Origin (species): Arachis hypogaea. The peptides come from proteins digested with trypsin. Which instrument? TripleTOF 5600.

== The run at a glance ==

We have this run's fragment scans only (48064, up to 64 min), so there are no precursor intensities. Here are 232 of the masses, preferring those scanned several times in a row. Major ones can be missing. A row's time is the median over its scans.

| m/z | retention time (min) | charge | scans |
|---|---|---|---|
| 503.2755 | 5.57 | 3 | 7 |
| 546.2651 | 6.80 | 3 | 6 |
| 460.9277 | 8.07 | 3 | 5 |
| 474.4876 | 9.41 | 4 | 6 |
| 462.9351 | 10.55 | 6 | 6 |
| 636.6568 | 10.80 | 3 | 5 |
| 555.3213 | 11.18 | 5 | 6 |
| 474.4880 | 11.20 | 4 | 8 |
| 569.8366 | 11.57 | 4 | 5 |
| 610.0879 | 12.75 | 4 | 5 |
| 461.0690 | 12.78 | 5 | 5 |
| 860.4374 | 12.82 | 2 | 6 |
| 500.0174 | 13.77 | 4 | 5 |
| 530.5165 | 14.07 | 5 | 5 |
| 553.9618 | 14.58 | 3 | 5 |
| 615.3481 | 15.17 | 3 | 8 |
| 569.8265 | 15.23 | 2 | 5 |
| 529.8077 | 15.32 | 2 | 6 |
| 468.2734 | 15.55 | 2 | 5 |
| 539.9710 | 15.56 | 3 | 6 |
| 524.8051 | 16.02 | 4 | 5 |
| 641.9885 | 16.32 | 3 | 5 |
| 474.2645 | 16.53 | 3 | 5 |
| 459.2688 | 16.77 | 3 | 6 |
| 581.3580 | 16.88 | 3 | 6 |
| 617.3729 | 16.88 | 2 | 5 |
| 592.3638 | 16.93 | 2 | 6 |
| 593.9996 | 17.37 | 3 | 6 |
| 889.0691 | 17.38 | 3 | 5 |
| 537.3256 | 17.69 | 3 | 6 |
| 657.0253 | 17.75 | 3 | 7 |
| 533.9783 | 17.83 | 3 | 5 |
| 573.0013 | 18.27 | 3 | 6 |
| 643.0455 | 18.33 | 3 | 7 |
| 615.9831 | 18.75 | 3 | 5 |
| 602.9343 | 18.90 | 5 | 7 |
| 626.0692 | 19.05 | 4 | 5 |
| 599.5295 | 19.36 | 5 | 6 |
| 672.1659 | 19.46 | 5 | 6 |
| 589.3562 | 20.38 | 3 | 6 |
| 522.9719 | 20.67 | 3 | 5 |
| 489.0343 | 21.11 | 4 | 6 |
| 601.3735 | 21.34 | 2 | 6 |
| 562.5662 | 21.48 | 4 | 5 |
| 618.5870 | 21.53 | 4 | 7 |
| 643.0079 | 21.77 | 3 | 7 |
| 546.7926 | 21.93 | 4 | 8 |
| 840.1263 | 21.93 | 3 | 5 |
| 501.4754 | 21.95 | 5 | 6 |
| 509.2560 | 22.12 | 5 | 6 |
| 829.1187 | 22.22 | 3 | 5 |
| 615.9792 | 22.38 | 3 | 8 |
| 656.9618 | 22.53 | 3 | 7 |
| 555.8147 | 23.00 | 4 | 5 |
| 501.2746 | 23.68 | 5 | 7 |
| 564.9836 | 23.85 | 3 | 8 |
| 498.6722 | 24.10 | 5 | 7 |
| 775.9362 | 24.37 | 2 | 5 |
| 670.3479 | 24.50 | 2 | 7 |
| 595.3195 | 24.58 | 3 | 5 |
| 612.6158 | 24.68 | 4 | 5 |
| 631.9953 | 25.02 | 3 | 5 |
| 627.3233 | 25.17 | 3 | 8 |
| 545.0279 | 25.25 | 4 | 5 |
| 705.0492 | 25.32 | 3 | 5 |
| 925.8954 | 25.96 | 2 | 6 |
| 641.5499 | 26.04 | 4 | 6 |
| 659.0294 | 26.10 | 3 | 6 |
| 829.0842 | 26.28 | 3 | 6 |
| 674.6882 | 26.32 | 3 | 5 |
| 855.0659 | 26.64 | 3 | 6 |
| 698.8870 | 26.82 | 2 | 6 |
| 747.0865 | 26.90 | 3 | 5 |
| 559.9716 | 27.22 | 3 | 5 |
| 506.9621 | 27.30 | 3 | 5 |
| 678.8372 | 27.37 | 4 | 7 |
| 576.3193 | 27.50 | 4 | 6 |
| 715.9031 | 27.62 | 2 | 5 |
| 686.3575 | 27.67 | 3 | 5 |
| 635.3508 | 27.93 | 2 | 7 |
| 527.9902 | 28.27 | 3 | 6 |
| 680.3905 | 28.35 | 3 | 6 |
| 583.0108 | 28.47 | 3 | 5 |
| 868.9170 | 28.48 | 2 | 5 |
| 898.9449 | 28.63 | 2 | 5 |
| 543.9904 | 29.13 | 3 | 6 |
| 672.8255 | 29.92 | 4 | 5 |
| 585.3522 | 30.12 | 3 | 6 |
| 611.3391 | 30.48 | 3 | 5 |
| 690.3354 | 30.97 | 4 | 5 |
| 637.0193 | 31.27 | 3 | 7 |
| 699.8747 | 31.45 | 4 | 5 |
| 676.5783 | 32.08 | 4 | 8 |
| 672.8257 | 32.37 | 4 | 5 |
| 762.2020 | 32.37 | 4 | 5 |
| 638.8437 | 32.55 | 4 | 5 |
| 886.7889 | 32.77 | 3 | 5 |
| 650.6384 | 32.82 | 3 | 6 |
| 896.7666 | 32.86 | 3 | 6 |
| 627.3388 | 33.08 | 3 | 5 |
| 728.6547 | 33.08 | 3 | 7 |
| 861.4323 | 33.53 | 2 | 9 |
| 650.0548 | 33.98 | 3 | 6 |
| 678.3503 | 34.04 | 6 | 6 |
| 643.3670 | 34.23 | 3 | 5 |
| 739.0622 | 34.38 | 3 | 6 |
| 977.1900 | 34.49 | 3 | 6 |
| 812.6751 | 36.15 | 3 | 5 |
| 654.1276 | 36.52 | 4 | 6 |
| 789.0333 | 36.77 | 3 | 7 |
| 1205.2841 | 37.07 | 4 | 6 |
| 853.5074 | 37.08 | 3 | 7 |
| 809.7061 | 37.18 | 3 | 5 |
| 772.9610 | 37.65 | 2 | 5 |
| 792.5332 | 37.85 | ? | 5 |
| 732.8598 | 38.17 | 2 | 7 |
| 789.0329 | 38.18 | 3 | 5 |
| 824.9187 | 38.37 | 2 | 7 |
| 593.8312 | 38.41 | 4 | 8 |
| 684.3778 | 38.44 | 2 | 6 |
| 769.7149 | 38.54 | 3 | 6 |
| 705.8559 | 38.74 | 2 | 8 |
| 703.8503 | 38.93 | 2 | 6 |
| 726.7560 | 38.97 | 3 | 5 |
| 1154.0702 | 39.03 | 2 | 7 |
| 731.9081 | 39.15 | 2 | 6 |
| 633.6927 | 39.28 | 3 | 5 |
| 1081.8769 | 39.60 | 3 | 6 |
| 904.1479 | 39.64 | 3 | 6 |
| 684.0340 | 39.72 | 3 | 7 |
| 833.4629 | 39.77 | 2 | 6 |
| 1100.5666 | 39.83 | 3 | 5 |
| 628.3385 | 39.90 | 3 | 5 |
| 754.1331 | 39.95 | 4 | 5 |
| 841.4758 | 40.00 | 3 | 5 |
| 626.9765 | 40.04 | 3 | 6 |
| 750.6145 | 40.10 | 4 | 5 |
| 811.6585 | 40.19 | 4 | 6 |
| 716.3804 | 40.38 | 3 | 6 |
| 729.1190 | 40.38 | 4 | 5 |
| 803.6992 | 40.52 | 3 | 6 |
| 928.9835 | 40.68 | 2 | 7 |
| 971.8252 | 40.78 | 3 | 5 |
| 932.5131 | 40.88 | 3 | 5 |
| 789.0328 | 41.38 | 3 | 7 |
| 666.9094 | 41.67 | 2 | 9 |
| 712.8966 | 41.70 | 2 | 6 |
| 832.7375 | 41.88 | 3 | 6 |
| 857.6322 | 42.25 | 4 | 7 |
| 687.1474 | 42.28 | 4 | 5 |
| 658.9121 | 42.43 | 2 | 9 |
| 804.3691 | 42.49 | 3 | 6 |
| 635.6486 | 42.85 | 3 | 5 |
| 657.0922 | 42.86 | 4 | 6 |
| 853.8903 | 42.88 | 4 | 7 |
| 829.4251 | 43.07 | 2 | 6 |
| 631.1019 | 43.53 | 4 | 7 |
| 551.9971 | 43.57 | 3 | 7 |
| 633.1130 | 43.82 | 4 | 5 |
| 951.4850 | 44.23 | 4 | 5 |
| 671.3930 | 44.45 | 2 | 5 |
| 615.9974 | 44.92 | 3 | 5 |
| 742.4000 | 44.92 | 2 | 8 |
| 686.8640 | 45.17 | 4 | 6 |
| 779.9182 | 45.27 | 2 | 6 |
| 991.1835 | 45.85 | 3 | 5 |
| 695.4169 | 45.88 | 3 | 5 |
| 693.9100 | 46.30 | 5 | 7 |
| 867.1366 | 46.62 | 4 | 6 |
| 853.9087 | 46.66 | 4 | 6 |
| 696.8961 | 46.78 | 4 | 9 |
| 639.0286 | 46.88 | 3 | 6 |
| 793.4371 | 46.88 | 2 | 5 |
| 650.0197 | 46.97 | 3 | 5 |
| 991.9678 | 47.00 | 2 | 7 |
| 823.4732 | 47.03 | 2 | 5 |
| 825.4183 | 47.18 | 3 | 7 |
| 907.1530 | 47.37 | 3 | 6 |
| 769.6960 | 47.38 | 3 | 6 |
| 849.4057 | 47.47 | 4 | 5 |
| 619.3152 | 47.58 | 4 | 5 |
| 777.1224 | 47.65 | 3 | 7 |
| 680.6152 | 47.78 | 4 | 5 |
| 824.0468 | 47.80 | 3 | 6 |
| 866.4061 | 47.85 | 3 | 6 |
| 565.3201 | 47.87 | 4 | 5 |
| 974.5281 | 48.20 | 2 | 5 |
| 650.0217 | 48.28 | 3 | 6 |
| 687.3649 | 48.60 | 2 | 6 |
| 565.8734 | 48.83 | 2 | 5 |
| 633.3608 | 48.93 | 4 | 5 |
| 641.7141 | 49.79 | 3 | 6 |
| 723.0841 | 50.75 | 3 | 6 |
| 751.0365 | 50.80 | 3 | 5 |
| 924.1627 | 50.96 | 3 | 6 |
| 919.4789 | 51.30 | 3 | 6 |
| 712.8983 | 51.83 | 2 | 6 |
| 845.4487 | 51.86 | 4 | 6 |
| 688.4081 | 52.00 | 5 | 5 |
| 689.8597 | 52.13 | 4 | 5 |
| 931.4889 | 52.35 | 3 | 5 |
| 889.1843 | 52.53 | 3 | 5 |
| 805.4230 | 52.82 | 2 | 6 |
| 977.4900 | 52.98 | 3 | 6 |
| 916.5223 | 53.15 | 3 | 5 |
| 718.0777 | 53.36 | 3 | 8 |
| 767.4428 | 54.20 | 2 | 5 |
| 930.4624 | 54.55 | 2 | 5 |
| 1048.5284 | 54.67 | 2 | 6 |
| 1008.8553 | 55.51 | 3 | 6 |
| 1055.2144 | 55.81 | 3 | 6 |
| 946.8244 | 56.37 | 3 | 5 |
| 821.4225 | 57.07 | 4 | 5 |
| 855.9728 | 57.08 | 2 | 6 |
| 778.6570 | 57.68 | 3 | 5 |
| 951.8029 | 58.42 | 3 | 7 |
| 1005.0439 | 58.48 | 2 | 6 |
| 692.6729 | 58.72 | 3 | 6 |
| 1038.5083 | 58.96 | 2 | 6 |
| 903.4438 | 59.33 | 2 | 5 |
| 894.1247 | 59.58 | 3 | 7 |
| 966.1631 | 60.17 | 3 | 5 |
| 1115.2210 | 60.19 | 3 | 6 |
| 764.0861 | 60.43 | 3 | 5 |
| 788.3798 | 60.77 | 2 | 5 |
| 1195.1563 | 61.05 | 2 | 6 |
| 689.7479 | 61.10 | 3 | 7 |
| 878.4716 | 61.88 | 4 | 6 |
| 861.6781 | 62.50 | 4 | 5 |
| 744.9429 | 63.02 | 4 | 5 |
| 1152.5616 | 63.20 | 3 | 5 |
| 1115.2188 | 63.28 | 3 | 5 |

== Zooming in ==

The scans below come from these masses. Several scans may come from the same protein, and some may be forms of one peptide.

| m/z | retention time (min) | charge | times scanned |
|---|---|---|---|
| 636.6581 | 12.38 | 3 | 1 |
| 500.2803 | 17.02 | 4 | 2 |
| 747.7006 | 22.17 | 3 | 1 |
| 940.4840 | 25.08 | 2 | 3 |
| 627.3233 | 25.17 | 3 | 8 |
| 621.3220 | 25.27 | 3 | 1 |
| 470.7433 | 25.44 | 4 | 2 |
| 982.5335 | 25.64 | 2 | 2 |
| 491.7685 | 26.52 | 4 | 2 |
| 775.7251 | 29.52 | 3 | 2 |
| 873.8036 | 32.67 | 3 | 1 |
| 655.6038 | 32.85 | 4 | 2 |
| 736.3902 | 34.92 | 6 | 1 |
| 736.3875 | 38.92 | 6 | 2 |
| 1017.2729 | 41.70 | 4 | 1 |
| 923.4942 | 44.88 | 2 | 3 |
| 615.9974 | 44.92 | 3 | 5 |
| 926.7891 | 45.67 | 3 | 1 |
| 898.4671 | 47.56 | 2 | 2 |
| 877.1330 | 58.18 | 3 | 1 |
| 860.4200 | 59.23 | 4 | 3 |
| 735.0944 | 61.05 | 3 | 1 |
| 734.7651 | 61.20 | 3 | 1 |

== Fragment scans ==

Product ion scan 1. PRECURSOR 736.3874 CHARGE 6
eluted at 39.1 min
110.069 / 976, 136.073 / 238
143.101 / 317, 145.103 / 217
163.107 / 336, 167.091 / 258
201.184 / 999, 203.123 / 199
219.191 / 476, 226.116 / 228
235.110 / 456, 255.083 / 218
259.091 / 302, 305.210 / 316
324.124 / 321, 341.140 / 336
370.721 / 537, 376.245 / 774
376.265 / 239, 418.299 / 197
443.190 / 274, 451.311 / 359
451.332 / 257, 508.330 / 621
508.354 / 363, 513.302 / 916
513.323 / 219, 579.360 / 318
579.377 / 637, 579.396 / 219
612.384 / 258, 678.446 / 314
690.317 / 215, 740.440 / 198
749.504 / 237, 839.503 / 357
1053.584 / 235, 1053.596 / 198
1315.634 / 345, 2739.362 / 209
Ions assigned:
m/z 110.069: imm. H
m/z 259.091: int. EE
m/z 305.210: whole tag
m/z 370.721: b4^2+
m/z 376.245: b1
m/z 451.311: y1
m/z 508.330: y2
m/z 513.302: b2
m/z 579.377: y3
m/z 612.384: b3
m/z 678.446: y4
m/z 740.440: b4
m/z 839.503: b5
m/z 1053.596: b7
m/z 1315.634: b21^2+
Proposed peptide: [+304.2054]-AHVQVVDSN[+0.9840]GDRVFDEELQEGHVLVVPQNFAVAGK[+304.2054] isolated at M+1 [55%] / [+304.2054]-AHVQVVDSN[+0.9840]GDRVFDEELQEGHVLVVPQN[+0.9840]FAVAGK[+304.2054] [20%] / [+304.2054]-AHVQVVDSN[+0.9840]GDRVFDEELQEGHVLVVPQ[+0.9840]NFAVAGK[+304.2054] [5%]
From: Cupin type-1 domain-containing protein (Ahy_B06g081740, A0A444YLX0)

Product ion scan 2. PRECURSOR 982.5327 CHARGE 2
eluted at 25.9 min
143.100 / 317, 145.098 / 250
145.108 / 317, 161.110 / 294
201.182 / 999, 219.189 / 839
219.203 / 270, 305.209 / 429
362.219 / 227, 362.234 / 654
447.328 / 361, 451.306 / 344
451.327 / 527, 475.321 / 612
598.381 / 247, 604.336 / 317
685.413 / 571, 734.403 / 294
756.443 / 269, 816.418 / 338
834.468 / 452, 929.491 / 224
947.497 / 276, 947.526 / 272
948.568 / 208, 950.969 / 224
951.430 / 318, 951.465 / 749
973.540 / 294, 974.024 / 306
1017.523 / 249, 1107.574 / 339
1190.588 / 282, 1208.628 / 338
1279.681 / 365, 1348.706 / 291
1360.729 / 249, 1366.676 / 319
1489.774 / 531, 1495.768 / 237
Ions assigned:
m/z 362.234: b1
m/z 447.328: a2
m/z 451.327: y1
m/z 475.321: b2
m/z 598.381: y2
m/z 685.413: y3
m/z 756.443: y4
m/z 834.468: b5
m/z 947.526: b6
m/z 973.540: prec-18^2+
m/z 974.024: prec-17^2+
m/z 1017.523: y6
m/z 1107.574: b7
m/z 1190.588: b8-18
m/z 1208.628: b8
m/z 1360.729: y9
m/z 1366.676: b10
m/z 1489.774: y10
m/z 1495.768: b11-18
Proposed peptide: [+304.2054]-GIEETIC[+57.0215]TASFK[+304.2054] [99%]
From: Cupin type-1 domain-containing protein (Ahy_B06g081740, A0A444YLX0)

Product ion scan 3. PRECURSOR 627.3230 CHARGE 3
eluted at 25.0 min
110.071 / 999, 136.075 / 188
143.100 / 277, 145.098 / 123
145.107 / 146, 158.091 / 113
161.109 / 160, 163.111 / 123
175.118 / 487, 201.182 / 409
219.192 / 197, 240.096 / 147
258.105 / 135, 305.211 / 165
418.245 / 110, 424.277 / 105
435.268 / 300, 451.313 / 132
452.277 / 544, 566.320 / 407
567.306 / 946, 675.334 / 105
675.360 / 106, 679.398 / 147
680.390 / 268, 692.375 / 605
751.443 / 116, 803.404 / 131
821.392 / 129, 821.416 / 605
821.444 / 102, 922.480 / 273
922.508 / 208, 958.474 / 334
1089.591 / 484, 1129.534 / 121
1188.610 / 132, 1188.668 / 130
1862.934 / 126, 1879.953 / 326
Ions assigned:
m/z 110.071: imm. H
m/z 158.091: y1-17
m/z 175.118: y1
m/z 240.096: int. EQ-18
m/z 258.105: int. EQ
m/z 305.211: whole tag
m/z 418.245: y3-17
m/z 435.268: y3
m/z 452.277: b1
m/z 567.306: b2
m/z 675.334: y5-17
m/z 680.390: b3
m/z 692.375: y5
m/z 751.443: b4
m/z 803.404: y6-18
m/z 821.416: y6
m/z 922.480: b6
m/z 958.474: y7
m/z 1129.534: y9
m/z 1188.610: b8
m/z 1879.953: prec
Proposed peptide: [+304.2054]-FN[+0.9840]LAGNHEQEFLR [95%]
From: Cupin type-1 domain-containing protein (Ahy_B06g081740, A0A444YLX0)

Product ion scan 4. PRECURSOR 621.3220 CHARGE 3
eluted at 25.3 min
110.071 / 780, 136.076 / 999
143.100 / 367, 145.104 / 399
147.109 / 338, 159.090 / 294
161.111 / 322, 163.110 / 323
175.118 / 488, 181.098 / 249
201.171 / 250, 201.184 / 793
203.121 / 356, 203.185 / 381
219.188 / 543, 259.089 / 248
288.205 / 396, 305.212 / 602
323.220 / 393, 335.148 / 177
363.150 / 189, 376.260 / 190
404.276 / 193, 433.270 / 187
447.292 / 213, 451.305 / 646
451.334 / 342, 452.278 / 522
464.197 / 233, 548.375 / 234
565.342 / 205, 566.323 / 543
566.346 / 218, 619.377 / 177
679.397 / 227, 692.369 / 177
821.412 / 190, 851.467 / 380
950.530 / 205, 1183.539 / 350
Relative to scan 3, this peptide measures about 18.00 Da lighter. Recurring here: that scan's b1, y1, y5 and y6.
Ions assigned:
m/z 110.071: imm. H
m/z 175.118: y1
m/z 288.205: y2
m/z 305.212: whole tag
m/z 452.278: b1
m/z 566.323: b2
m/z 679.397: b3
m/z 692.369: y5
m/z 821.412: y6
m/z 1183.539: y10
Proposed peptide: [+304.2054]-FNLAGN[-17.0265]HEQEFLR [70%]
From: Cupin type-1 domain-containing protein (Ahy_B06g081740, A0A444YLX0), if the peptide is right

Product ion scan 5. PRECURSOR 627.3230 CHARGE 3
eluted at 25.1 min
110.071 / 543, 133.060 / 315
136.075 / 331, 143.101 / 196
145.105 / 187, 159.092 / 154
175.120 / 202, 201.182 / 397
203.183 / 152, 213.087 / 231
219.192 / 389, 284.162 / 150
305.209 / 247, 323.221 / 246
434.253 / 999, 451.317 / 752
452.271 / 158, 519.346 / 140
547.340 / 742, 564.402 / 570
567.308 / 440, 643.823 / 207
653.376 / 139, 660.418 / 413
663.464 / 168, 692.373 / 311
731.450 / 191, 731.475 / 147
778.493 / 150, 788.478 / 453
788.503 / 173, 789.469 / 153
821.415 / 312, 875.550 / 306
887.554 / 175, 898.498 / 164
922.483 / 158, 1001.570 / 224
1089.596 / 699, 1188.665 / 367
Same precursor as scan 3 and at about the same time. Recurring here: scan 3's b2, y1, y5 and y6.
Ions assigned:
m/z 110.071: imm. H
m/z 175.120: y1
m/z 567.308: b2
m/z 692.373: y5
m/z 821.415: y6
Proposed peptide: [+304.2054]-FN[+0.9840]LAGNHEQEFLR [80%]
From: Cupin type-1 domain-containing protein (Ahy_B06g081740, A0A444YLX0), if the peptide is right

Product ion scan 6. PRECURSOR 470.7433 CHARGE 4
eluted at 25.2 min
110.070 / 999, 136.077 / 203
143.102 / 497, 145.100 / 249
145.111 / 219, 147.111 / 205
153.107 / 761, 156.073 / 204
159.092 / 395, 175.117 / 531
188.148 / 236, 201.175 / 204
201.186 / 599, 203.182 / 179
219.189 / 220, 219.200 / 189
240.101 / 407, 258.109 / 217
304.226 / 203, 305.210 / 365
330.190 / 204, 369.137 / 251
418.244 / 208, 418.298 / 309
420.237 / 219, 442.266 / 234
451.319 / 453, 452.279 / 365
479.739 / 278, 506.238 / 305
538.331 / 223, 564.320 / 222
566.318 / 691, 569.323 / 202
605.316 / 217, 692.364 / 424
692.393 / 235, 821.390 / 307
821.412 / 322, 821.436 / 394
The same neutral mass as scan 3, in a different charge state and at about the same time. A modification may sit on another residue here, which would move the fragments between the two sites. Recurring here: that scan's b1, y1, y5 and y6.
Ions assigned:
m/z 110.070: imm. H
m/z 175.117: y1
m/z 305.210: whole tag
m/z 418.244: y3-17
m/z 452.279: b1
m/z 479.739: y7^2+
m/z 538.331: a2
m/z 564.320: y4
m/z 566.318: b2
m/z 692.364: y5
m/z 821.412: y6
Proposed peptide: [+304.2054]-FNLAGN[+0.9840]HEQEFLR [85%] / [+304.2054]-FNLAGNHEQEFLR isolated at M+1 [5%]
From: Cupin type-1 domain-containing protein (Ahy_B06g081740, A0A444YLX0)

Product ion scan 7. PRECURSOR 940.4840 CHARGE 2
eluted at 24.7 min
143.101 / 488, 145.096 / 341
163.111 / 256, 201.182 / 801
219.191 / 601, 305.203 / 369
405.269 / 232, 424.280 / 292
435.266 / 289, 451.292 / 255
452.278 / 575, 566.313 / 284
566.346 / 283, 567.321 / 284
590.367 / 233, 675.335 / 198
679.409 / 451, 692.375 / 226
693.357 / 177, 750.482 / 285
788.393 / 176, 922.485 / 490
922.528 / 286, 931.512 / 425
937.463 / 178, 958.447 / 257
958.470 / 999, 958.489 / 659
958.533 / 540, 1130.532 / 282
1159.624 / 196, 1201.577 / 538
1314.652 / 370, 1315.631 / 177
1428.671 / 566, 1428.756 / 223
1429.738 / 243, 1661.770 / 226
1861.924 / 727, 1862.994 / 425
The same neutral mass as scan 3, at another charge and at about the same time. A modification may sit on another residue here, which would move the fragments between the two sites. Recurring here: that scan's b1, b6, y3, y5 and y7.
Ions assigned:
m/z 424.280: a1
m/z 435.266: y3
m/z 452.278: b1
m/z 566.313: b2
m/z 675.335: y5-17
m/z 679.409: b3
m/z 692.375: y5
m/z 922.485: b6
m/z 958.470: y7
m/z 1130.532: y9
m/z 1201.577: y10
m/z 1314.652: y11
m/z 1428.671: y12
Proposed peptide: [+304.2054]-FNLAGN[+0.9840]HEQEFLR [99%]
From: Cupin type-1 domain-containing protein (Ahy_B06g081740, A0A444YLX0)

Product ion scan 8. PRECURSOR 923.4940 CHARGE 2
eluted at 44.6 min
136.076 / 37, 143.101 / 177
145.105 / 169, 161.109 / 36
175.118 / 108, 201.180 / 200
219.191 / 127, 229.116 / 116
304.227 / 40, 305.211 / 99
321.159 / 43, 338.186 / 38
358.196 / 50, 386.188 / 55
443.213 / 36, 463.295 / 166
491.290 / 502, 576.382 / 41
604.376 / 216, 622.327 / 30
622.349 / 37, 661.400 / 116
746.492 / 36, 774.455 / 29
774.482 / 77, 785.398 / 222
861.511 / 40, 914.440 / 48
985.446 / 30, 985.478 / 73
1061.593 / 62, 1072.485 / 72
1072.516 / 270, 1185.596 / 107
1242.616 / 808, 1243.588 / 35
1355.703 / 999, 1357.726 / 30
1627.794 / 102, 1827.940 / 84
Ions assigned:
m/z 136.076: imm. Y
m/z 175.118: y1
m/z 321.159: y2-17
m/z 338.186: y2
m/z 463.295: a1
m/z 491.290: b1
m/z 576.382: a2
m/z 604.376: b2
m/z 622.327: y5
m/z 661.400: b3
m/z 746.492: a4
m/z 774.482: b4
m/z 785.398: y6
m/z 861.511: b5
m/z 914.440: y7
m/z 985.478: y8
m/z 1061.593: b7
m/z 1072.516: y9
m/z 1185.596: y10
m/z 1242.616: y11
m/z 1355.703: y12
Proposed peptide: [+304.2054]-WLGLSAEYGNLYR [99%]
From: Cupin type-1 domain-containing protein (Ahy_B06g081740, A0A444YLX0)

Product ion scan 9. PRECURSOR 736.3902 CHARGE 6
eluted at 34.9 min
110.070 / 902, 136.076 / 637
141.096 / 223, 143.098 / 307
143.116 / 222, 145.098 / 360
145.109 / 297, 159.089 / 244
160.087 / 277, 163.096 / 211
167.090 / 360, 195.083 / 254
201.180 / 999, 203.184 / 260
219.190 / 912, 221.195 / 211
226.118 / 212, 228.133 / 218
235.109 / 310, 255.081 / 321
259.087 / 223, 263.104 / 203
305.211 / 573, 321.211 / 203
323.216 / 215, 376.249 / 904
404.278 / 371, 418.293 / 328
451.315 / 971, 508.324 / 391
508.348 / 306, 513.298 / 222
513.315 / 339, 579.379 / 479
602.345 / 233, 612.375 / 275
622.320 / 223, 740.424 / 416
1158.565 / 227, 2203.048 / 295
Ions assigned:
m/z 110.070: imm. H
m/z 228.133: int. VAG
m/z 305.211: whole tag
m/z 376.249: b1
m/z 451.315: y1
m/z 508.348: y2
m/z 513.315: b2
m/z 579.379: y3
m/z 612.375: b3
m/z 740.424: b4
m/z 1158.565: b18^2+
m/z 2203.048: b17
Proposed peptide: [+304.2054]-AHVQVVDSN[+0.9840]GDRVFDEELQEGHVLVVPQNFAVAGK[+304.2054] isolated at M+1 [80%] / [+304.2054]-AHVQVVDSN[+0.9840]GDRVFDEELQEGHVLVVPQN[+0.9840]FAVAGK[+304.2054] [5%]
From: Cupin type-1 domain-containing protein (Ahy_B06g081740, A0A444YLX0)

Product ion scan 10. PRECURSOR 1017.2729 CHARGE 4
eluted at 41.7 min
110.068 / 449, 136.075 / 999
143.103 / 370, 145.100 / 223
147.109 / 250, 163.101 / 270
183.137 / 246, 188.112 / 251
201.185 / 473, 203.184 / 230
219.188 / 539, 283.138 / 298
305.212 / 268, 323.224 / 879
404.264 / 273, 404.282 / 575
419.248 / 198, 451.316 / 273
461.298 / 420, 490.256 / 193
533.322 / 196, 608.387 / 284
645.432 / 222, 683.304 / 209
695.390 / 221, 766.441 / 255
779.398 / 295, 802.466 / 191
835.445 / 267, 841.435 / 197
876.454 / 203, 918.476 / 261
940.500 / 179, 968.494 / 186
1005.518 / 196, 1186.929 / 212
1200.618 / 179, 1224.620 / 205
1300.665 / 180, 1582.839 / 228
Ions assigned:
m/z 110.068: imm. H
m/z 136.075: imm. Y
m/z 305.212: whole tag
m/z 404.282: b1
m/z 451.316: y1
m/z 461.298: b2
m/z 695.390: b4
m/z 766.441: b5
m/z 835.445: b6-18
m/z 940.500: b7
m/z 1224.620: y18^2+
Proposed peptide: [+304.2054]-VGFSASSGNQYQSHSVLSWSFYSGLYYIGHK[+304.2054] isolated at M+1 [50%] / [+304.2054]-VGFSASSGN[+0.9840]QYQSHSVLSWSFYSGLYYIGHK[+304.2054] [5%]
From: Alpha-methyl-mannoside-specific lectin (Ahy_B09g098980, A0A444XTG3), if the peptide is right

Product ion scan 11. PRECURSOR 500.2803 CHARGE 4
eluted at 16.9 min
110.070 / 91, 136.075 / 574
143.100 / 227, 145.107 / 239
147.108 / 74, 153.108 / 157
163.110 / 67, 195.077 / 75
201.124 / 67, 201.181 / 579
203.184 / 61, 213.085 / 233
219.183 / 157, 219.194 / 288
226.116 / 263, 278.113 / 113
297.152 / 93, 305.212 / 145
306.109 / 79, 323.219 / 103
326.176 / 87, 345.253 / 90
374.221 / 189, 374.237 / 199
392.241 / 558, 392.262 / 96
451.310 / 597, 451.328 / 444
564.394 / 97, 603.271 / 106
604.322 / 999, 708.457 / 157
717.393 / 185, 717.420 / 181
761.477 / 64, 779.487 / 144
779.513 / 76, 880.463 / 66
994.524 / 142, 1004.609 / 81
Ions assigned:
m/z 136.075: imm. Y
m/z 201.124: int. SL
m/z 213.085: int. PD
m/z 226.116: int. PQ
m/z 278.113: int. YN
m/z 297.152: int. PQA
m/z 305.212: whole tag
m/z 392.241: b1
m/z 451.310: y1
m/z 564.394: y2
m/z 603.271: int. PDIYN
m/z 604.322: b3
m/z 708.457: y4
m/z 717.420: b4
m/z 761.477: y5-18
m/z 779.487: y5
m/z 880.463: b5
m/z 994.524: b6
m/z 1004.609: y7
Proposed peptide: [+304.2054]-SPDIYNPQAGSLK[+304.2054] [99%]
From: Cupin type-1 domain-containing protein (Ahy_B06g081740, A0A444YLX0)

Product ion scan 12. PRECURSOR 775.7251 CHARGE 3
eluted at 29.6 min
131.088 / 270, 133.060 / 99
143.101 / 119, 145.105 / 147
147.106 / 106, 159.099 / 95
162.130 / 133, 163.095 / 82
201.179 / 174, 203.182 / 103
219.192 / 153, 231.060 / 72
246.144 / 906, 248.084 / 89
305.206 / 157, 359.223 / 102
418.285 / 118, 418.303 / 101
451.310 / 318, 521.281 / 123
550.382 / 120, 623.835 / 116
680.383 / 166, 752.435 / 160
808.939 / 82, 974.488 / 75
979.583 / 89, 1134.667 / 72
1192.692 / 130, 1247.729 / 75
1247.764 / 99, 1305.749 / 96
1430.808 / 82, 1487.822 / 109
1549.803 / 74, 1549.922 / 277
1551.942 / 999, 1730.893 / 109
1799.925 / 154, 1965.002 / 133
Ions assigned:
m/z 133.060: y1
m/z 231.060: y2-17
m/z 248.084: y2
m/z 521.281: b2
m/z 623.835: b9^2+
m/z 680.383: b10^2+
m/z 808.939: b13^2+
m/z 974.488: b16-17^2+
m/z 1430.808: b11
m/z 1487.822: b12
m/z 1730.893: b14
m/z 1799.925: b15-18
m/z 1965.002: b16
Proposed peptide: [+304.2054]-TDSRPSIANLAGENSFIDN [99%]
From: Cupin type-1 domain-containing protein (Ahy_B06g081740, A0A444YLX0)

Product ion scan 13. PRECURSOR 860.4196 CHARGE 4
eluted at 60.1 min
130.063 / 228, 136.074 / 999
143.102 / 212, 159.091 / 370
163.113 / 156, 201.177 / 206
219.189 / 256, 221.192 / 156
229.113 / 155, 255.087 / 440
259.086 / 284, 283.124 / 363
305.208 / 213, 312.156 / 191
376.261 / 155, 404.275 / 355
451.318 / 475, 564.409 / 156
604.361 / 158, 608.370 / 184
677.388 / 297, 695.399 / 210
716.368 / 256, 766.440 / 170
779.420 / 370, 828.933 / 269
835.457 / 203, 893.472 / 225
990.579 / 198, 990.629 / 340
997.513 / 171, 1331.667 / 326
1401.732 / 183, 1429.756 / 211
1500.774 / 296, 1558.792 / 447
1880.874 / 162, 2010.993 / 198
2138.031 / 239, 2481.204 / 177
Ions assigned:
m/z 136.074: imm. Y
m/z 159.091: imm. W
m/z 305.208: whole tag
m/z 404.275: b1
m/z 608.370: b3
m/z 677.388: b4-18
m/z 695.399: b4
m/z 766.440: b5
m/z 835.457: b6-18
m/z 997.513: b8
Proposed peptide: [+304.2054]-VGFSASSGNQYQSHSVLSWSFYSGLYYI [60%]
From: Alpha-methyl-mannoside-specific lectin (Ahy_B09g098980, A0A444XTG3), if the peptide is right

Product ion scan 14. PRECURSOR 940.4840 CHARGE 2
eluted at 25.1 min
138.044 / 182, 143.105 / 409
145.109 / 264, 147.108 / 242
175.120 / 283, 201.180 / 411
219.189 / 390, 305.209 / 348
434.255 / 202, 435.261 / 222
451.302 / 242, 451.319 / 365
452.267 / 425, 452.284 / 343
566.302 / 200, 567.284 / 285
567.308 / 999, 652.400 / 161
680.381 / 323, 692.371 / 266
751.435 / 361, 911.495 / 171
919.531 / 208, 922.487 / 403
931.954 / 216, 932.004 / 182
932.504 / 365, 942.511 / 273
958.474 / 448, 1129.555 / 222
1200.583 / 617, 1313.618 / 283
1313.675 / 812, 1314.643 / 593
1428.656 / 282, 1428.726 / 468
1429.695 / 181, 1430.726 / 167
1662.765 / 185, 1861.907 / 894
Same precursor as scan 7 and at about the same time. A modification may sit on another residue here, which would move the fragments between the two sites. Recurring here: that scan's b1, b6, y5 and y7.
Ions assigned:
m/z 175.120: y1
m/z 452.284: b1
m/z 567.308: b2
m/z 652.400: a3
m/z 680.381: b3
m/z 692.371: y5
m/z 751.435: b4
m/z 922.487: b6
m/z 931.954: prec-17^2+
m/z 958.474: y7
m/z 1129.555: y9
m/z 1200.583: y10
m/z 1313.675: y11
m/z 1428.656: b10-17
Proposed peptide: [+304.2054]-FN[+0.9840]LAGNHEQEFLR [99%]
From: Cupin type-1 domain-containing protein (Ahy_B06g081740, A0A444YLX0)

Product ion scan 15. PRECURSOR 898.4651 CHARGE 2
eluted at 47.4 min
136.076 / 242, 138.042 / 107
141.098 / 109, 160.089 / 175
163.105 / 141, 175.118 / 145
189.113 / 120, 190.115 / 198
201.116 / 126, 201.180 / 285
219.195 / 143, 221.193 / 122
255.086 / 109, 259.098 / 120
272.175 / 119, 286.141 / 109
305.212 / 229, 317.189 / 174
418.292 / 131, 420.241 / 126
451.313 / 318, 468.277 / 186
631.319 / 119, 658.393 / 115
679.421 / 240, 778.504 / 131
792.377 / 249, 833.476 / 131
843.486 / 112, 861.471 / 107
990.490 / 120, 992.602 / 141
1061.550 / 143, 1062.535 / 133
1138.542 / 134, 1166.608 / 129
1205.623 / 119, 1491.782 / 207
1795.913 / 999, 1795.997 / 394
Ions assigned:
m/z 136.076: imm. Y
m/z 175.118: y1
m/z 305.212: whole tag
m/z 468.277: b1
m/z 658.393: y5
m/z 1061.550: y9-17
m/z 1138.542: b7
Proposed peptide: [+304.2054]-YYSTGFDLIWAR [90%]
From: Delta(3)-Delta(2)-enoyl-CoA isomerase (Ahy_B10g101006, A0A444WY93)

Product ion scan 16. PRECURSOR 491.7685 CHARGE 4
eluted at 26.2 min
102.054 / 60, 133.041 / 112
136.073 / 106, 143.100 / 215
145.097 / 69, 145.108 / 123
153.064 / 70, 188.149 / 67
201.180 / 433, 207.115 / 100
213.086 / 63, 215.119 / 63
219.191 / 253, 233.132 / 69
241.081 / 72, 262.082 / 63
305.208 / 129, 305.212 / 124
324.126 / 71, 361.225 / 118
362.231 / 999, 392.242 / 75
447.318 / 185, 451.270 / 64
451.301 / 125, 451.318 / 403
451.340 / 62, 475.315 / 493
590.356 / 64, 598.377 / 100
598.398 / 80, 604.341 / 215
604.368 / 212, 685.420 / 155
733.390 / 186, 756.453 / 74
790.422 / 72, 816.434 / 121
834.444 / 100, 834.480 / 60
The same neutral mass as scan 2, at another charge and at about the same time. Recurring here: that scan's b1, b2, y1, y2, y3 and y4.
Ions assigned:
m/z 102.054: imm. E
m/z 133.041: imm. C(cam)
m/z 262.082: int. C[+57.0215]T
m/z 305.212: whole tag
m/z 362.231: b1
m/z 447.318: a2
m/z 451.318: y1
m/z 475.315: b2
m/z 598.377: y2
m/z 604.368: b3
m/z 685.420: y3
m/z 733.390: b4
m/z 756.453: y4
m/z 816.434: b5-18
m/z 834.444: b5
Proposed peptide: [+304.2054]-GIEETIC[+57.0215]TASFK[+304.2054] [99%]
From: Cupin type-1 domain-containing protein (Ahy_B06g081740, A0A444YLX0)

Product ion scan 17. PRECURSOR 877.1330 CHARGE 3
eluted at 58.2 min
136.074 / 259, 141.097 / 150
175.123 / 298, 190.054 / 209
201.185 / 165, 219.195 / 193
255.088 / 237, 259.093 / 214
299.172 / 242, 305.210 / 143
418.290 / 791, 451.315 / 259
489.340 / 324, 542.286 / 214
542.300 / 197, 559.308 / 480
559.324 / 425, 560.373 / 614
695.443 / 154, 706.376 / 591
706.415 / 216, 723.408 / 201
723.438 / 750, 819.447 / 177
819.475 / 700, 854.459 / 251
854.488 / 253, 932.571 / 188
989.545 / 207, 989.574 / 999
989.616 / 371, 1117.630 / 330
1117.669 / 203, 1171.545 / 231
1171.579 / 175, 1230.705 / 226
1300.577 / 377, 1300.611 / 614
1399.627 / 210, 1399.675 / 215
Ions assigned:
m/z 136.074: imm. Y
m/z 299.172: int. IQG
m/z 418.290: b1
m/z 489.340: b2
m/z 542.300: y5-17
m/z 559.324: y5
m/z 560.373: b3
m/z 695.443: a4
m/z 706.376: y6
m/z 723.438: b4
m/z 819.475: y7
m/z 854.488: b5
m/z 932.571: y8
m/z 989.574: y9
m/z 1117.630: y10
m/z 1171.545: b8
m/z 1230.705: y11
m/z 1300.611: b9
m/z 1399.675: b10
Proposed peptide: [+304.2054]-LAAYMSDDEVIQGIIFPSISR [99%]
From: Malic enzyme (Ahy_A02g010012, A0A445EIS2)

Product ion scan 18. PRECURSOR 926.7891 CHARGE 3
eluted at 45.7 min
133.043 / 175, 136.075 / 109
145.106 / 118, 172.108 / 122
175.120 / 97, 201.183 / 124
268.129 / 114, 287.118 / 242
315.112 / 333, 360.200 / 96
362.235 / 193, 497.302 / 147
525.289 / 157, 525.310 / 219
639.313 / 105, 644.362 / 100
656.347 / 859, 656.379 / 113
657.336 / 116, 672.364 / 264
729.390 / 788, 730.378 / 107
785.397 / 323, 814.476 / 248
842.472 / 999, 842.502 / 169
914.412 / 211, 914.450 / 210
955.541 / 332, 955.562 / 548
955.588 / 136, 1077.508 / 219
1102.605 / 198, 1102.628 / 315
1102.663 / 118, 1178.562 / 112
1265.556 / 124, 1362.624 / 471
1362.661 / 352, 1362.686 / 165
Ions assigned:
m/z 133.043: imm. C(cam)
m/z 136.075: imm. Y
m/z 175.120: y1
m/z 315.112: int. PGC[+57.0215]
m/z 360.200: y3
m/z 362.235: b1
m/z 497.302: a2
m/z 525.289: b2
m/z 639.313: y6-17
m/z 644.362: a3
m/z 656.347: y6
m/z 672.364: b3
m/z 729.390: b4
m/z 785.397: y7
m/z 814.476: a5
m/z 842.472: b5
m/z 914.450: y8
m/z 955.562: b6
m/z 1077.508: y9
m/z 1102.628: b7
m/z 1178.562: y10
m/z 1265.556: y11
m/z 1362.624: y12
Proposed peptide: [+304.2054]-GYFGLIFPGC[+57.0215]PSTYEEPAQQGR [99%]
From: Cupin type-1 domain-containing protein (Ahy_B06g081740, A0A444YLX0)

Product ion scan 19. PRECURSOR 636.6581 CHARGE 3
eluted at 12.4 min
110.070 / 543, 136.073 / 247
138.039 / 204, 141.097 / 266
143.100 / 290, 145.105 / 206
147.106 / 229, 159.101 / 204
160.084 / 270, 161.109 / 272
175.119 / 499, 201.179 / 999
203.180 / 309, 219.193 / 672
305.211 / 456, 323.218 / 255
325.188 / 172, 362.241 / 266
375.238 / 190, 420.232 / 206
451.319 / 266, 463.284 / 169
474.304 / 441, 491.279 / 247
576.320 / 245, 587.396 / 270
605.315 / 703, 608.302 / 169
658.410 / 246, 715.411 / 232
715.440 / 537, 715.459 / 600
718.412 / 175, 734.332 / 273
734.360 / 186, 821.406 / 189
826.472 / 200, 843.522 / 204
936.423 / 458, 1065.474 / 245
Ions assigned:
m/z 175.119: y1
m/z 305.211: whole tag
m/z 362.241: b1
m/z 375.238: y3
m/z 463.284: a2
m/z 474.304: y4
m/z 491.279: b2
m/z 587.396: y5
m/z 605.315: b3
m/z 715.440: y7
m/z 734.360: b4
m/z 821.406: b5
m/z 826.472: y8-17
m/z 936.423: b6
m/z 1065.474: b7
Proposed peptide: [+304.2054]-GENESDEQGAIVTVR [99%]
From: Cupin type-1 domain-containing protein (Ahy_B06g081740, A0A444YLX0)

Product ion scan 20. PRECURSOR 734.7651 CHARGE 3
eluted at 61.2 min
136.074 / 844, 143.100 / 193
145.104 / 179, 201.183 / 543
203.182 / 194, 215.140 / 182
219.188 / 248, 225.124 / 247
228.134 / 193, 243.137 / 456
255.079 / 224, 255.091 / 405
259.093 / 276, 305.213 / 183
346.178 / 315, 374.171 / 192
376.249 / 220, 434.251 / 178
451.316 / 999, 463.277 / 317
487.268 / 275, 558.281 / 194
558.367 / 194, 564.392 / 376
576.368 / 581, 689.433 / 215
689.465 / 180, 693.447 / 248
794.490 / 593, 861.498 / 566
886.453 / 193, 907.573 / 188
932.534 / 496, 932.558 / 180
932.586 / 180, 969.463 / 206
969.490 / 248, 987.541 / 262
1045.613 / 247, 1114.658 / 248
Ions assigned:
m/z 136.074: imm. Y
m/z 215.140: int. IT
m/z 305.213: whole tag
m/z 376.249: b1
m/z 451.316: y1
m/z 463.277: b2
m/z 564.392: y2
m/z 576.368: b3
m/z 693.447: y3
m/z 794.490: y4
m/z 861.498: b6
m/z 907.573: y5
m/z 932.534: b7
m/z 1045.613: b8
Proposed peptide: [+304.2054]-ASLLGDAISYITELK[+304.2054] [99%]
From: Transcription factor (Ahy_Scaffold1g107438, A0A444WVP4)

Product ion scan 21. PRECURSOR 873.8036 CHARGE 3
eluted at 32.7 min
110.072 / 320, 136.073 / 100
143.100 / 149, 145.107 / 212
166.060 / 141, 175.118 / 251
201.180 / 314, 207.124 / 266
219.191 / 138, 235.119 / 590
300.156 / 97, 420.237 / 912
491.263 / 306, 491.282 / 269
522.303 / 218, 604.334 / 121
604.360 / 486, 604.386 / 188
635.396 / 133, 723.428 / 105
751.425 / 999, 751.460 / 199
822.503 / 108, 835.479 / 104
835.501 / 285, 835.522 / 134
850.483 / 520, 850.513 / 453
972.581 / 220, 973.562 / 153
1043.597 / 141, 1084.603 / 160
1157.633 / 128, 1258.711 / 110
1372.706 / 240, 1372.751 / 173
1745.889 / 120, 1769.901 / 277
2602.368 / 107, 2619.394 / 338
Ions assigned:
m/z 110.072: imm. H
m/z 136.073: imm. Y
m/z 175.118: y1
m/z 207.124: int. PH-28
m/z 235.119: int. PH
m/z 420.237: b1
m/z 491.282: b2
m/z 522.303: y4
m/z 604.360: b3
m/z 635.396: y5
m/z 723.428: a4
m/z 751.425: b4
m/z 822.503: a5
m/z 835.501: y7
m/z 850.483: b5
m/z 972.581: y8
m/z 1043.597: y9
m/z 1084.603: b7
m/z 1157.633: y10
m/z 1258.711: y11
m/z 1372.751: y12
m/z 1769.901: y15
m/z 2619.394: prec
Proposed peptide: [+304.2054]-N[+0.9840]ALFVPHYNTNAHSIIYALR [99%]
From: Cupin type-1 domain-containing protein (Ahy_B06g081740, A0A444YLX0)

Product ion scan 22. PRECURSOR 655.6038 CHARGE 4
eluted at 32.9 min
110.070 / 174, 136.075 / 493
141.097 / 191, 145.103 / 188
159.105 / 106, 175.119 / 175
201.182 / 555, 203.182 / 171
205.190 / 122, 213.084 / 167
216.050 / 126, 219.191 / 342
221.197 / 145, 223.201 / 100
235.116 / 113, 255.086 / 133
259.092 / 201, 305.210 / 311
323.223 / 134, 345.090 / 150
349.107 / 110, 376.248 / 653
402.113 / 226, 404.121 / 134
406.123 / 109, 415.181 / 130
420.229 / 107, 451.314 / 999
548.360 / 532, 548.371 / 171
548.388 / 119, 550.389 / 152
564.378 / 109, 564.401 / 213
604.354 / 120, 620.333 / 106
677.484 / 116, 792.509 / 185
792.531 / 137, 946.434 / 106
Ions assigned: no assignments
Proposed peptide: no reliable match

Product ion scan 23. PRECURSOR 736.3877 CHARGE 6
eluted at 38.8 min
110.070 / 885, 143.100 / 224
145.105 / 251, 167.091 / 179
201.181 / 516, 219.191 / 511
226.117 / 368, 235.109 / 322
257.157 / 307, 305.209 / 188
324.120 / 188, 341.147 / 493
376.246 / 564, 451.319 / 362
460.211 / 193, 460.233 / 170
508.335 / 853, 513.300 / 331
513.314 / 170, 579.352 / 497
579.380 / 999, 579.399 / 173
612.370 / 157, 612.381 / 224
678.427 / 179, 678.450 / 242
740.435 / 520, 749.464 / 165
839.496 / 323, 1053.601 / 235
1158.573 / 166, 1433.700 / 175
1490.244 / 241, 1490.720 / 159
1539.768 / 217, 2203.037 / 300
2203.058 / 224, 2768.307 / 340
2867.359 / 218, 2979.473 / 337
Ions assigned:
m/z 110.070: imm. H
m/z 226.117: int. PQ
m/z 257.157: b2^2+
m/z 376.246: b1
m/z 451.319: y1
m/z 508.335: y2
m/z 513.314: b2
m/z 579.380: y3
m/z 612.381: b3
m/z 678.450: y4
m/z 740.435: b4
m/z 839.496: b5
m/z 1053.601: b7
m/z 1158.573: b18^2+
m/z 1433.700: b23^2+
m/z 1490.244: b24^2+
m/z 1539.768: b25^2+
m/z 2203.058: b17
m/z 2979.473: b24
Proposed peptide: [+304.2054]-AHVQVVDSN[+0.9840]GDRVFDEELQEGHVLVVPQNFAVAGK[+304.2054] isolated at M+1 [65%] / [+304.2054]-AHVQVVDSN[+0.9840]GDRVFDEELQEGHVLVVPQN[+0.9840]FAVAGK[+304.2054] [20%] / [+304.2054]-AHVQVVDSN[+0.9840]GDRVFDEELQEGHVLVVPQ[+0.9840]NFAVAGK[+304.2054] [5%]
From: Cupin type-1 domain-containing protein (Ahy_B06g081740, A0A444YLX0)

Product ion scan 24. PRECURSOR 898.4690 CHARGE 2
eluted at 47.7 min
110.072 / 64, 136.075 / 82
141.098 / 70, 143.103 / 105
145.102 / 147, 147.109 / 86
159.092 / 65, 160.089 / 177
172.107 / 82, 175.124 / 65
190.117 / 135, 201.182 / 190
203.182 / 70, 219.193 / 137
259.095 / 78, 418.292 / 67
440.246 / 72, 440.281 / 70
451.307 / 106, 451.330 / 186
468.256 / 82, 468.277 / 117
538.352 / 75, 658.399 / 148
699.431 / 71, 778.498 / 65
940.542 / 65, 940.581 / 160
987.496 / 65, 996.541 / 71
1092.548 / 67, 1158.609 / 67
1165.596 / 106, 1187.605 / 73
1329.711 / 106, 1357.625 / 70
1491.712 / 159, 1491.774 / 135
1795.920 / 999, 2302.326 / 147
Ions assigned:
m/z 136.075: imm. Y
m/z 159.092: imm. W
m/z 440.281: a1
m/z 468.277: b1
m/z 658.399: y5
m/z 1165.596: y10
m/z 1795.920: prec
Proposed peptide: [+304.2054]-YYSTGFDLIWAR [90%]
From: Delta(3)-Delta(2)-enoyl-CoA isomerase (Ahy_B10g101006, A0A444WY93)

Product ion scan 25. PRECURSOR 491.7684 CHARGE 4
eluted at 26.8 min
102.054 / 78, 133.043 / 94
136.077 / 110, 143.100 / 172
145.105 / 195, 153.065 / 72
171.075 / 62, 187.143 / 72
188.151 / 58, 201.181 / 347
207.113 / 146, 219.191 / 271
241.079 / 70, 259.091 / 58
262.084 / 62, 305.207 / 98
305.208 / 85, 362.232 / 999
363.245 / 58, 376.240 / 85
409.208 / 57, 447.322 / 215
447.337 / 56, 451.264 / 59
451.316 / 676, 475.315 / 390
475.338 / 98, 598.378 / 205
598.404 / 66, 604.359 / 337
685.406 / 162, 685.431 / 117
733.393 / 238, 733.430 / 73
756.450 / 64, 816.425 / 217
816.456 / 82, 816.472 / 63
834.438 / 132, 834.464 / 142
Same precursor as scan 16. The peaks in common include scan 16's b2, b3, b4, b5, y1, y2, y3 and y4.
Ions assigned:
m/z 102.054: imm. E
m/z 133.043: imm. C(cam)
m/z 241.079: int. EE-18
m/z 259.091: int. EE
m/z 262.084: int. C[+57.0215]T
m/z 305.208: whole tag
m/z 362.232: b1
m/z 447.322: a2
m/z 451.316: y1
m/z 475.315: b2
m/z 598.378: y2
m/z 604.359: b3
m/z 685.431: y3
m/z 733.393: b4
m/z 756.450: y4
m/z 816.425: b5-18
m/z 834.438: b5
Proposed peptide: [+304.2054]-GIEETIC[+57.0215]TASFK[+304.2054] [99%]
From: Cupin type-1 domain-containing protein (Ahy_B06g081740, A0A444YLX0)

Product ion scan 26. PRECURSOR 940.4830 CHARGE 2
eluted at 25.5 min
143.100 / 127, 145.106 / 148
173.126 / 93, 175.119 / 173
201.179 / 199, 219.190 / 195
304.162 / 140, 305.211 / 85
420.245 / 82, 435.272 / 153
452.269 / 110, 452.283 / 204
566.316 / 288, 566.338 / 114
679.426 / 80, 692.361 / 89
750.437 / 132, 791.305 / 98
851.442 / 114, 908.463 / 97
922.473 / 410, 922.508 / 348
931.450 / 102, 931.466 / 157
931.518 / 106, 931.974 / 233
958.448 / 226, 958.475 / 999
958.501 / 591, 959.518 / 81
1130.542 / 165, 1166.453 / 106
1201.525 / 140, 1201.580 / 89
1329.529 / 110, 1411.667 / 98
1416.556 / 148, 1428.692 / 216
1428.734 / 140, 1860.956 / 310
Same precursor as scan 7. Shared peaks include that scan's b1, b2, y3, y5, y7, y9, y10 and y12.
Ions assigned:
m/z 175.119: y1
m/z 305.211: whole tag
m/z 435.272: y3
m/z 452.283: b1
m/z 566.316: b2
m/z 692.361: y5
m/z 750.437: b4
m/z 922.508: b6
m/z 931.466: prec-18^2+
m/z 931.974: prec-17^2+
m/z 958.475: y7
m/z 1130.542: y9
m/z 1201.580: y10
m/z 1411.667: y12-17
m/z 1428.692: y12
Proposed peptide: [+304.2054]-FNLAGN[+0.9840]HEQEFLR [99%]
From: Cupin type-1 domain-containing protein (Ahy_B06g081740, A0A444YLX0)

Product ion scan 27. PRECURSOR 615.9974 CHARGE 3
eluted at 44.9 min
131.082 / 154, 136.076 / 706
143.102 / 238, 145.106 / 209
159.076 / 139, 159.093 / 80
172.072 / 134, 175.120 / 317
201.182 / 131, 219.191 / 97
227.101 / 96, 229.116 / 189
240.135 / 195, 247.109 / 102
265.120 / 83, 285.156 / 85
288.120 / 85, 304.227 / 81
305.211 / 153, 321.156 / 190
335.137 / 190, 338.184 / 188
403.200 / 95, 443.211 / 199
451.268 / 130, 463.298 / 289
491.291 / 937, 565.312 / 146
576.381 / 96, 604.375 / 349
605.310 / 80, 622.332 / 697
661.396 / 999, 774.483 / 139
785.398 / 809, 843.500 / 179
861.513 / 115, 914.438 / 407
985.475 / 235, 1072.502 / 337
The same neutral mass as scan 8, in a different charge state and at about the same time. Recurring here: that scan's b5, y1, y2, y5, y6, y7, y8 and y9.
Ions assigned:
m/z 131.082: int. SA-28
m/z 136.076: imm. Y
m/z 159.076: int. SA
m/z 159.093: imm. W
m/z 172.072: int. GN
m/z 175.120: y1
m/z 285.156: int. GNL
m/z 288.120: int. SAE
m/z 305.211: whole tag
m/z 321.156: y2-17
m/z 335.137: int. YGN
m/z 338.184: y2
m/z 451.268: y3
m/z 463.298: a1
m/z 491.291: b1
m/z 565.312: y4
m/z 576.381: a2
m/z 604.375: b2
m/z 605.310: y5-17
m/z 622.332: y5
m/z 661.396: b3
m/z 774.483: b4
m/z 785.398: y6
m/z 843.500: b5-18
m/z 861.513: b5
m/z 914.438: y7
m/z 985.475: y8
m/z 1072.502: y9
Proposed peptide: [+304.2054]-WLGLSAEYGNLYR [99%]
From: Cupin type-1 domain-containing protein (Ahy_B06g081740, A0A444YLX0)

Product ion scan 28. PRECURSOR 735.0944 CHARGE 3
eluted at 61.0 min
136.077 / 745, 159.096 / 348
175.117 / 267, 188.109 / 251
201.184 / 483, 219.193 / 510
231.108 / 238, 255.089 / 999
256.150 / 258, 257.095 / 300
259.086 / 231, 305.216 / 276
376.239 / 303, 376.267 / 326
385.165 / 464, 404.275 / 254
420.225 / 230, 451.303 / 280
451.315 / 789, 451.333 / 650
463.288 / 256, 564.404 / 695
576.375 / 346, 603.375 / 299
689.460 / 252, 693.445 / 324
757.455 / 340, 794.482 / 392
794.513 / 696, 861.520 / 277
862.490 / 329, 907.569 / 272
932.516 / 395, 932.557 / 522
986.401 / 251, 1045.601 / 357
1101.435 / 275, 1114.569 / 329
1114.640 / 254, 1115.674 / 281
Ions assigned:
m/z 136.077: imm. Y
m/z 451.315: y1
m/z 463.288: b2
m/z 564.404: y2
m/z 576.375: b3
m/z 689.460: b4
m/z 693.445: y3
m/z 794.482: y4
m/z 861.520: y13-18^2+
m/z 907.569: y5
m/z 1045.601: b8
m/z 1114.640: b9-18
Proposed peptide: [+304.2054]-ASLLGDAISYITELK[+304.2054] isolated at M+1 [99%]
From: Transcription factor (Ahy_Scaffold1g107438, A0A444WVP4)

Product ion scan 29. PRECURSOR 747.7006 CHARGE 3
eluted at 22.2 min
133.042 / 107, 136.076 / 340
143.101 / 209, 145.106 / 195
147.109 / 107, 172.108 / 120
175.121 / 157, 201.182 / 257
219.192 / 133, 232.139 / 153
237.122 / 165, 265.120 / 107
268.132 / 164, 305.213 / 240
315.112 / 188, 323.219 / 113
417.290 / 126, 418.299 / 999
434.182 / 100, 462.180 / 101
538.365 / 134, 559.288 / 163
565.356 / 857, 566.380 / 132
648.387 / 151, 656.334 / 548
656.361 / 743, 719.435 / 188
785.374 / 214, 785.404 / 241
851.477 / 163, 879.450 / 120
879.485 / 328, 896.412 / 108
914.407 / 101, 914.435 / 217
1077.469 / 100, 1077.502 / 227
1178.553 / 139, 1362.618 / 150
Compared with scan 18, the neutral mass is about 537.27 Da lighter. The peaks in common include scan 18's y1, y7, y8, y9, y10 and y12. Shifted by that mass: that scan's b6 to 418.299 (b1 here), b7 to 565.356 (b2 here).
Ions assigned:
m/z 133.042: imm. C(cam)
m/z 136.076: imm. Y
m/z 175.121: y1
m/z 232.139: y2
m/z 265.120: int. TY
m/z 305.213: whole tag
m/z 315.112: int. PGC[+57.0215]
m/z 418.299: b1
m/z 462.180: int. FPGC[+57.0215]
m/z 559.288: y5
m/z 565.356: b2
m/z 719.435: b4
m/z 785.404: y7
m/z 851.477: a5
m/z 879.485: b5
m/z 896.412: y8-18
m/z 914.435: y8
m/z 1077.502: y9
m/z 1178.553: y10
m/z 1362.618: y12
Proposed peptide: [+304.2054]-IFPGC[+57.0215]PSTYEEPAQQGR [99%]
From: Cupin type-1 domain-containing protein (Ahy_B06g081740, A0A444YLX0)

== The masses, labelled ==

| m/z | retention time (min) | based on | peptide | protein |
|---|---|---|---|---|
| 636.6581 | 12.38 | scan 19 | [+304.2054]-GENESDEQGAIVTVR | Cupin type-1 domain-containing protein (A0A444YLX0) |
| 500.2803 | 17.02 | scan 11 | [+304.2054]-SPDIYNPQAGSLK[+304.2054] | Cupin type-1 domain-containing protein (A0A444YLX0) |
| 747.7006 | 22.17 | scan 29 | [+304.2054]-IFPGC[+57.0215]PSTYEEPAQQGR | Cupin type-1 domain-containing protein (A0A444YLX0) |
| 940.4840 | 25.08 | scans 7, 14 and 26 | [+304.2054]-FN[+0.9840]LAGNHEQEFLR | Cupin type-1 domain-containing protein (A0A444YLX0) |
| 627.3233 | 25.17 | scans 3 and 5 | [+304.2054]-FN[+0.9840]LAGNHEQEFLR | Cupin type-1 domain-containing protein (A0A444YLX0) |
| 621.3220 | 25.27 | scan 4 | [+304.2054]-FNLAGN[-17.0265]HEQEFLR (uncertain) | Cupin type-1 domain-containing protein (A0A444YLX0), if the peptide is right |
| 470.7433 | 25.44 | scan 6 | [+304.2054]-FNLAGN[+0.9840]HEQEFLR | Cupin type-1 domain-containing protein (A0A444YLX0) |
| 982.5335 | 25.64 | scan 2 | [+304.2054]-GIEETIC[+57.0215]TASFK[+304.2054] | Cupin type-1 domain-containing protein (A0A444YLX0) |
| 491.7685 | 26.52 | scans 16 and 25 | [+304.2054]-GIEETIC[+57.0215]TASFK[+304.2054] | Cupin type-1 domain-containing protein (A0A444YLX0) |
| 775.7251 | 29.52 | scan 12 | [+304.2054]-TDSRPSIANLAGENSFIDN | Cupin type-1 domain-containing protein (A0A444YLX0) |
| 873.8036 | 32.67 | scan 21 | [+304.2054]-N[+0.9840]ALFVPHYNTNAHSIIYALR | Cupin type-1 domain-containing protein (A0A444YLX0) |
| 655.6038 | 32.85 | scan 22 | unassigned | - |
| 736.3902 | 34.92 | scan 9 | [+304.2054]-AHVQVVDSN[+0.9840]GDRVFDEELQEGHVLVVPQNFAVAGK[+304.2054] isolated at M+1 (modification uncertain) | Cupin type-1 domain-containing protein (A0A444YLX0) |
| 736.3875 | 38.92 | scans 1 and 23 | [+304.2054]-AHVQVVDSN[+0.9840]GDRVFDEELQEGHVLVVPQNFAVAGK[+304.2054] isolated at M+1 (modification uncertain) | Cupin type-1 domain-containing protein (A0A444YLX0) |
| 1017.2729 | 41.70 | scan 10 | [+304.2054]-VGFSASSGNQYQSHSVLSWSFYSGLYYIGHK[+304.2054] isolated at M+1 (uncertain) | Alpha-methyl-mannoside-specific lectin (A0A444XTG3), if the peptide is right |
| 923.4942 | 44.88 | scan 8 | [+304.2054]-WLGLSAEYGNLYR | Cupin type-1 domain-containing protein (A0A444YLX0) |
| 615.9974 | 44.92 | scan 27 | [+304.2054]-WLGLSAEYGNLYR | Cupin type-1 domain-containing protein (A0A444YLX0) |
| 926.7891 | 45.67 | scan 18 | [+304.2054]-GYFGLIFPGC[+57.0215]PSTYEEPAQQGR | Cupin type-1 domain-containing protein (A0A444YLX0) |
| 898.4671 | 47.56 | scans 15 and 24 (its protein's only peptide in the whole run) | [+304.2054]-YYSTGFDLIWAR | Delta(3)-Delta(2)-enoyl-CoA isomerase (A0A444WY93) (rests on one peptide) |
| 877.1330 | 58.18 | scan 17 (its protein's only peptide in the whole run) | [+304.2054]-LAAYMSDDEVIQGIIFPSISR | Malic enzyme (A0A445EIS2) (rests on one peptide) |
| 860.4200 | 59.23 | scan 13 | [+304.2054]-VGFSASSGNQYQSHSVLSWSFYSGLYYI (uncertain) | Alpha-methyl-mannoside-specific lectin (A0A444XTG3), if the peptide is right |
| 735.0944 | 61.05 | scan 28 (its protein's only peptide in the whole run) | [+304.2054]-ASLLGDAISYITELK[+304.2054] isolated at M+1 | Transcription factor (A0A444WVP4) (rests on one peptide) |
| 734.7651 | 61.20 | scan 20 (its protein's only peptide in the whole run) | [+304.2054]-ASLLGDAISYITELK[+304.2054] | Transcription factor (A0A444WVP4) (rests on one peptide) |

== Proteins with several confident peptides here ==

- Scans 1, 2, 3, 6, 7, 8, 9, 11, 12, 14, 16, 18, 19, 21, 23, 25, 26, 27 and 29: 10 peptides of Cupin type-1 domain-containing protein (Ahy_B06g081740, A0A444YLX0). These scans cover residues 134-155, 231-243, 320-334, 387-398, 406-418, 430-462, 465-499 and 512-530 of its 571 residues. Scans 4 and 5 may belong here too.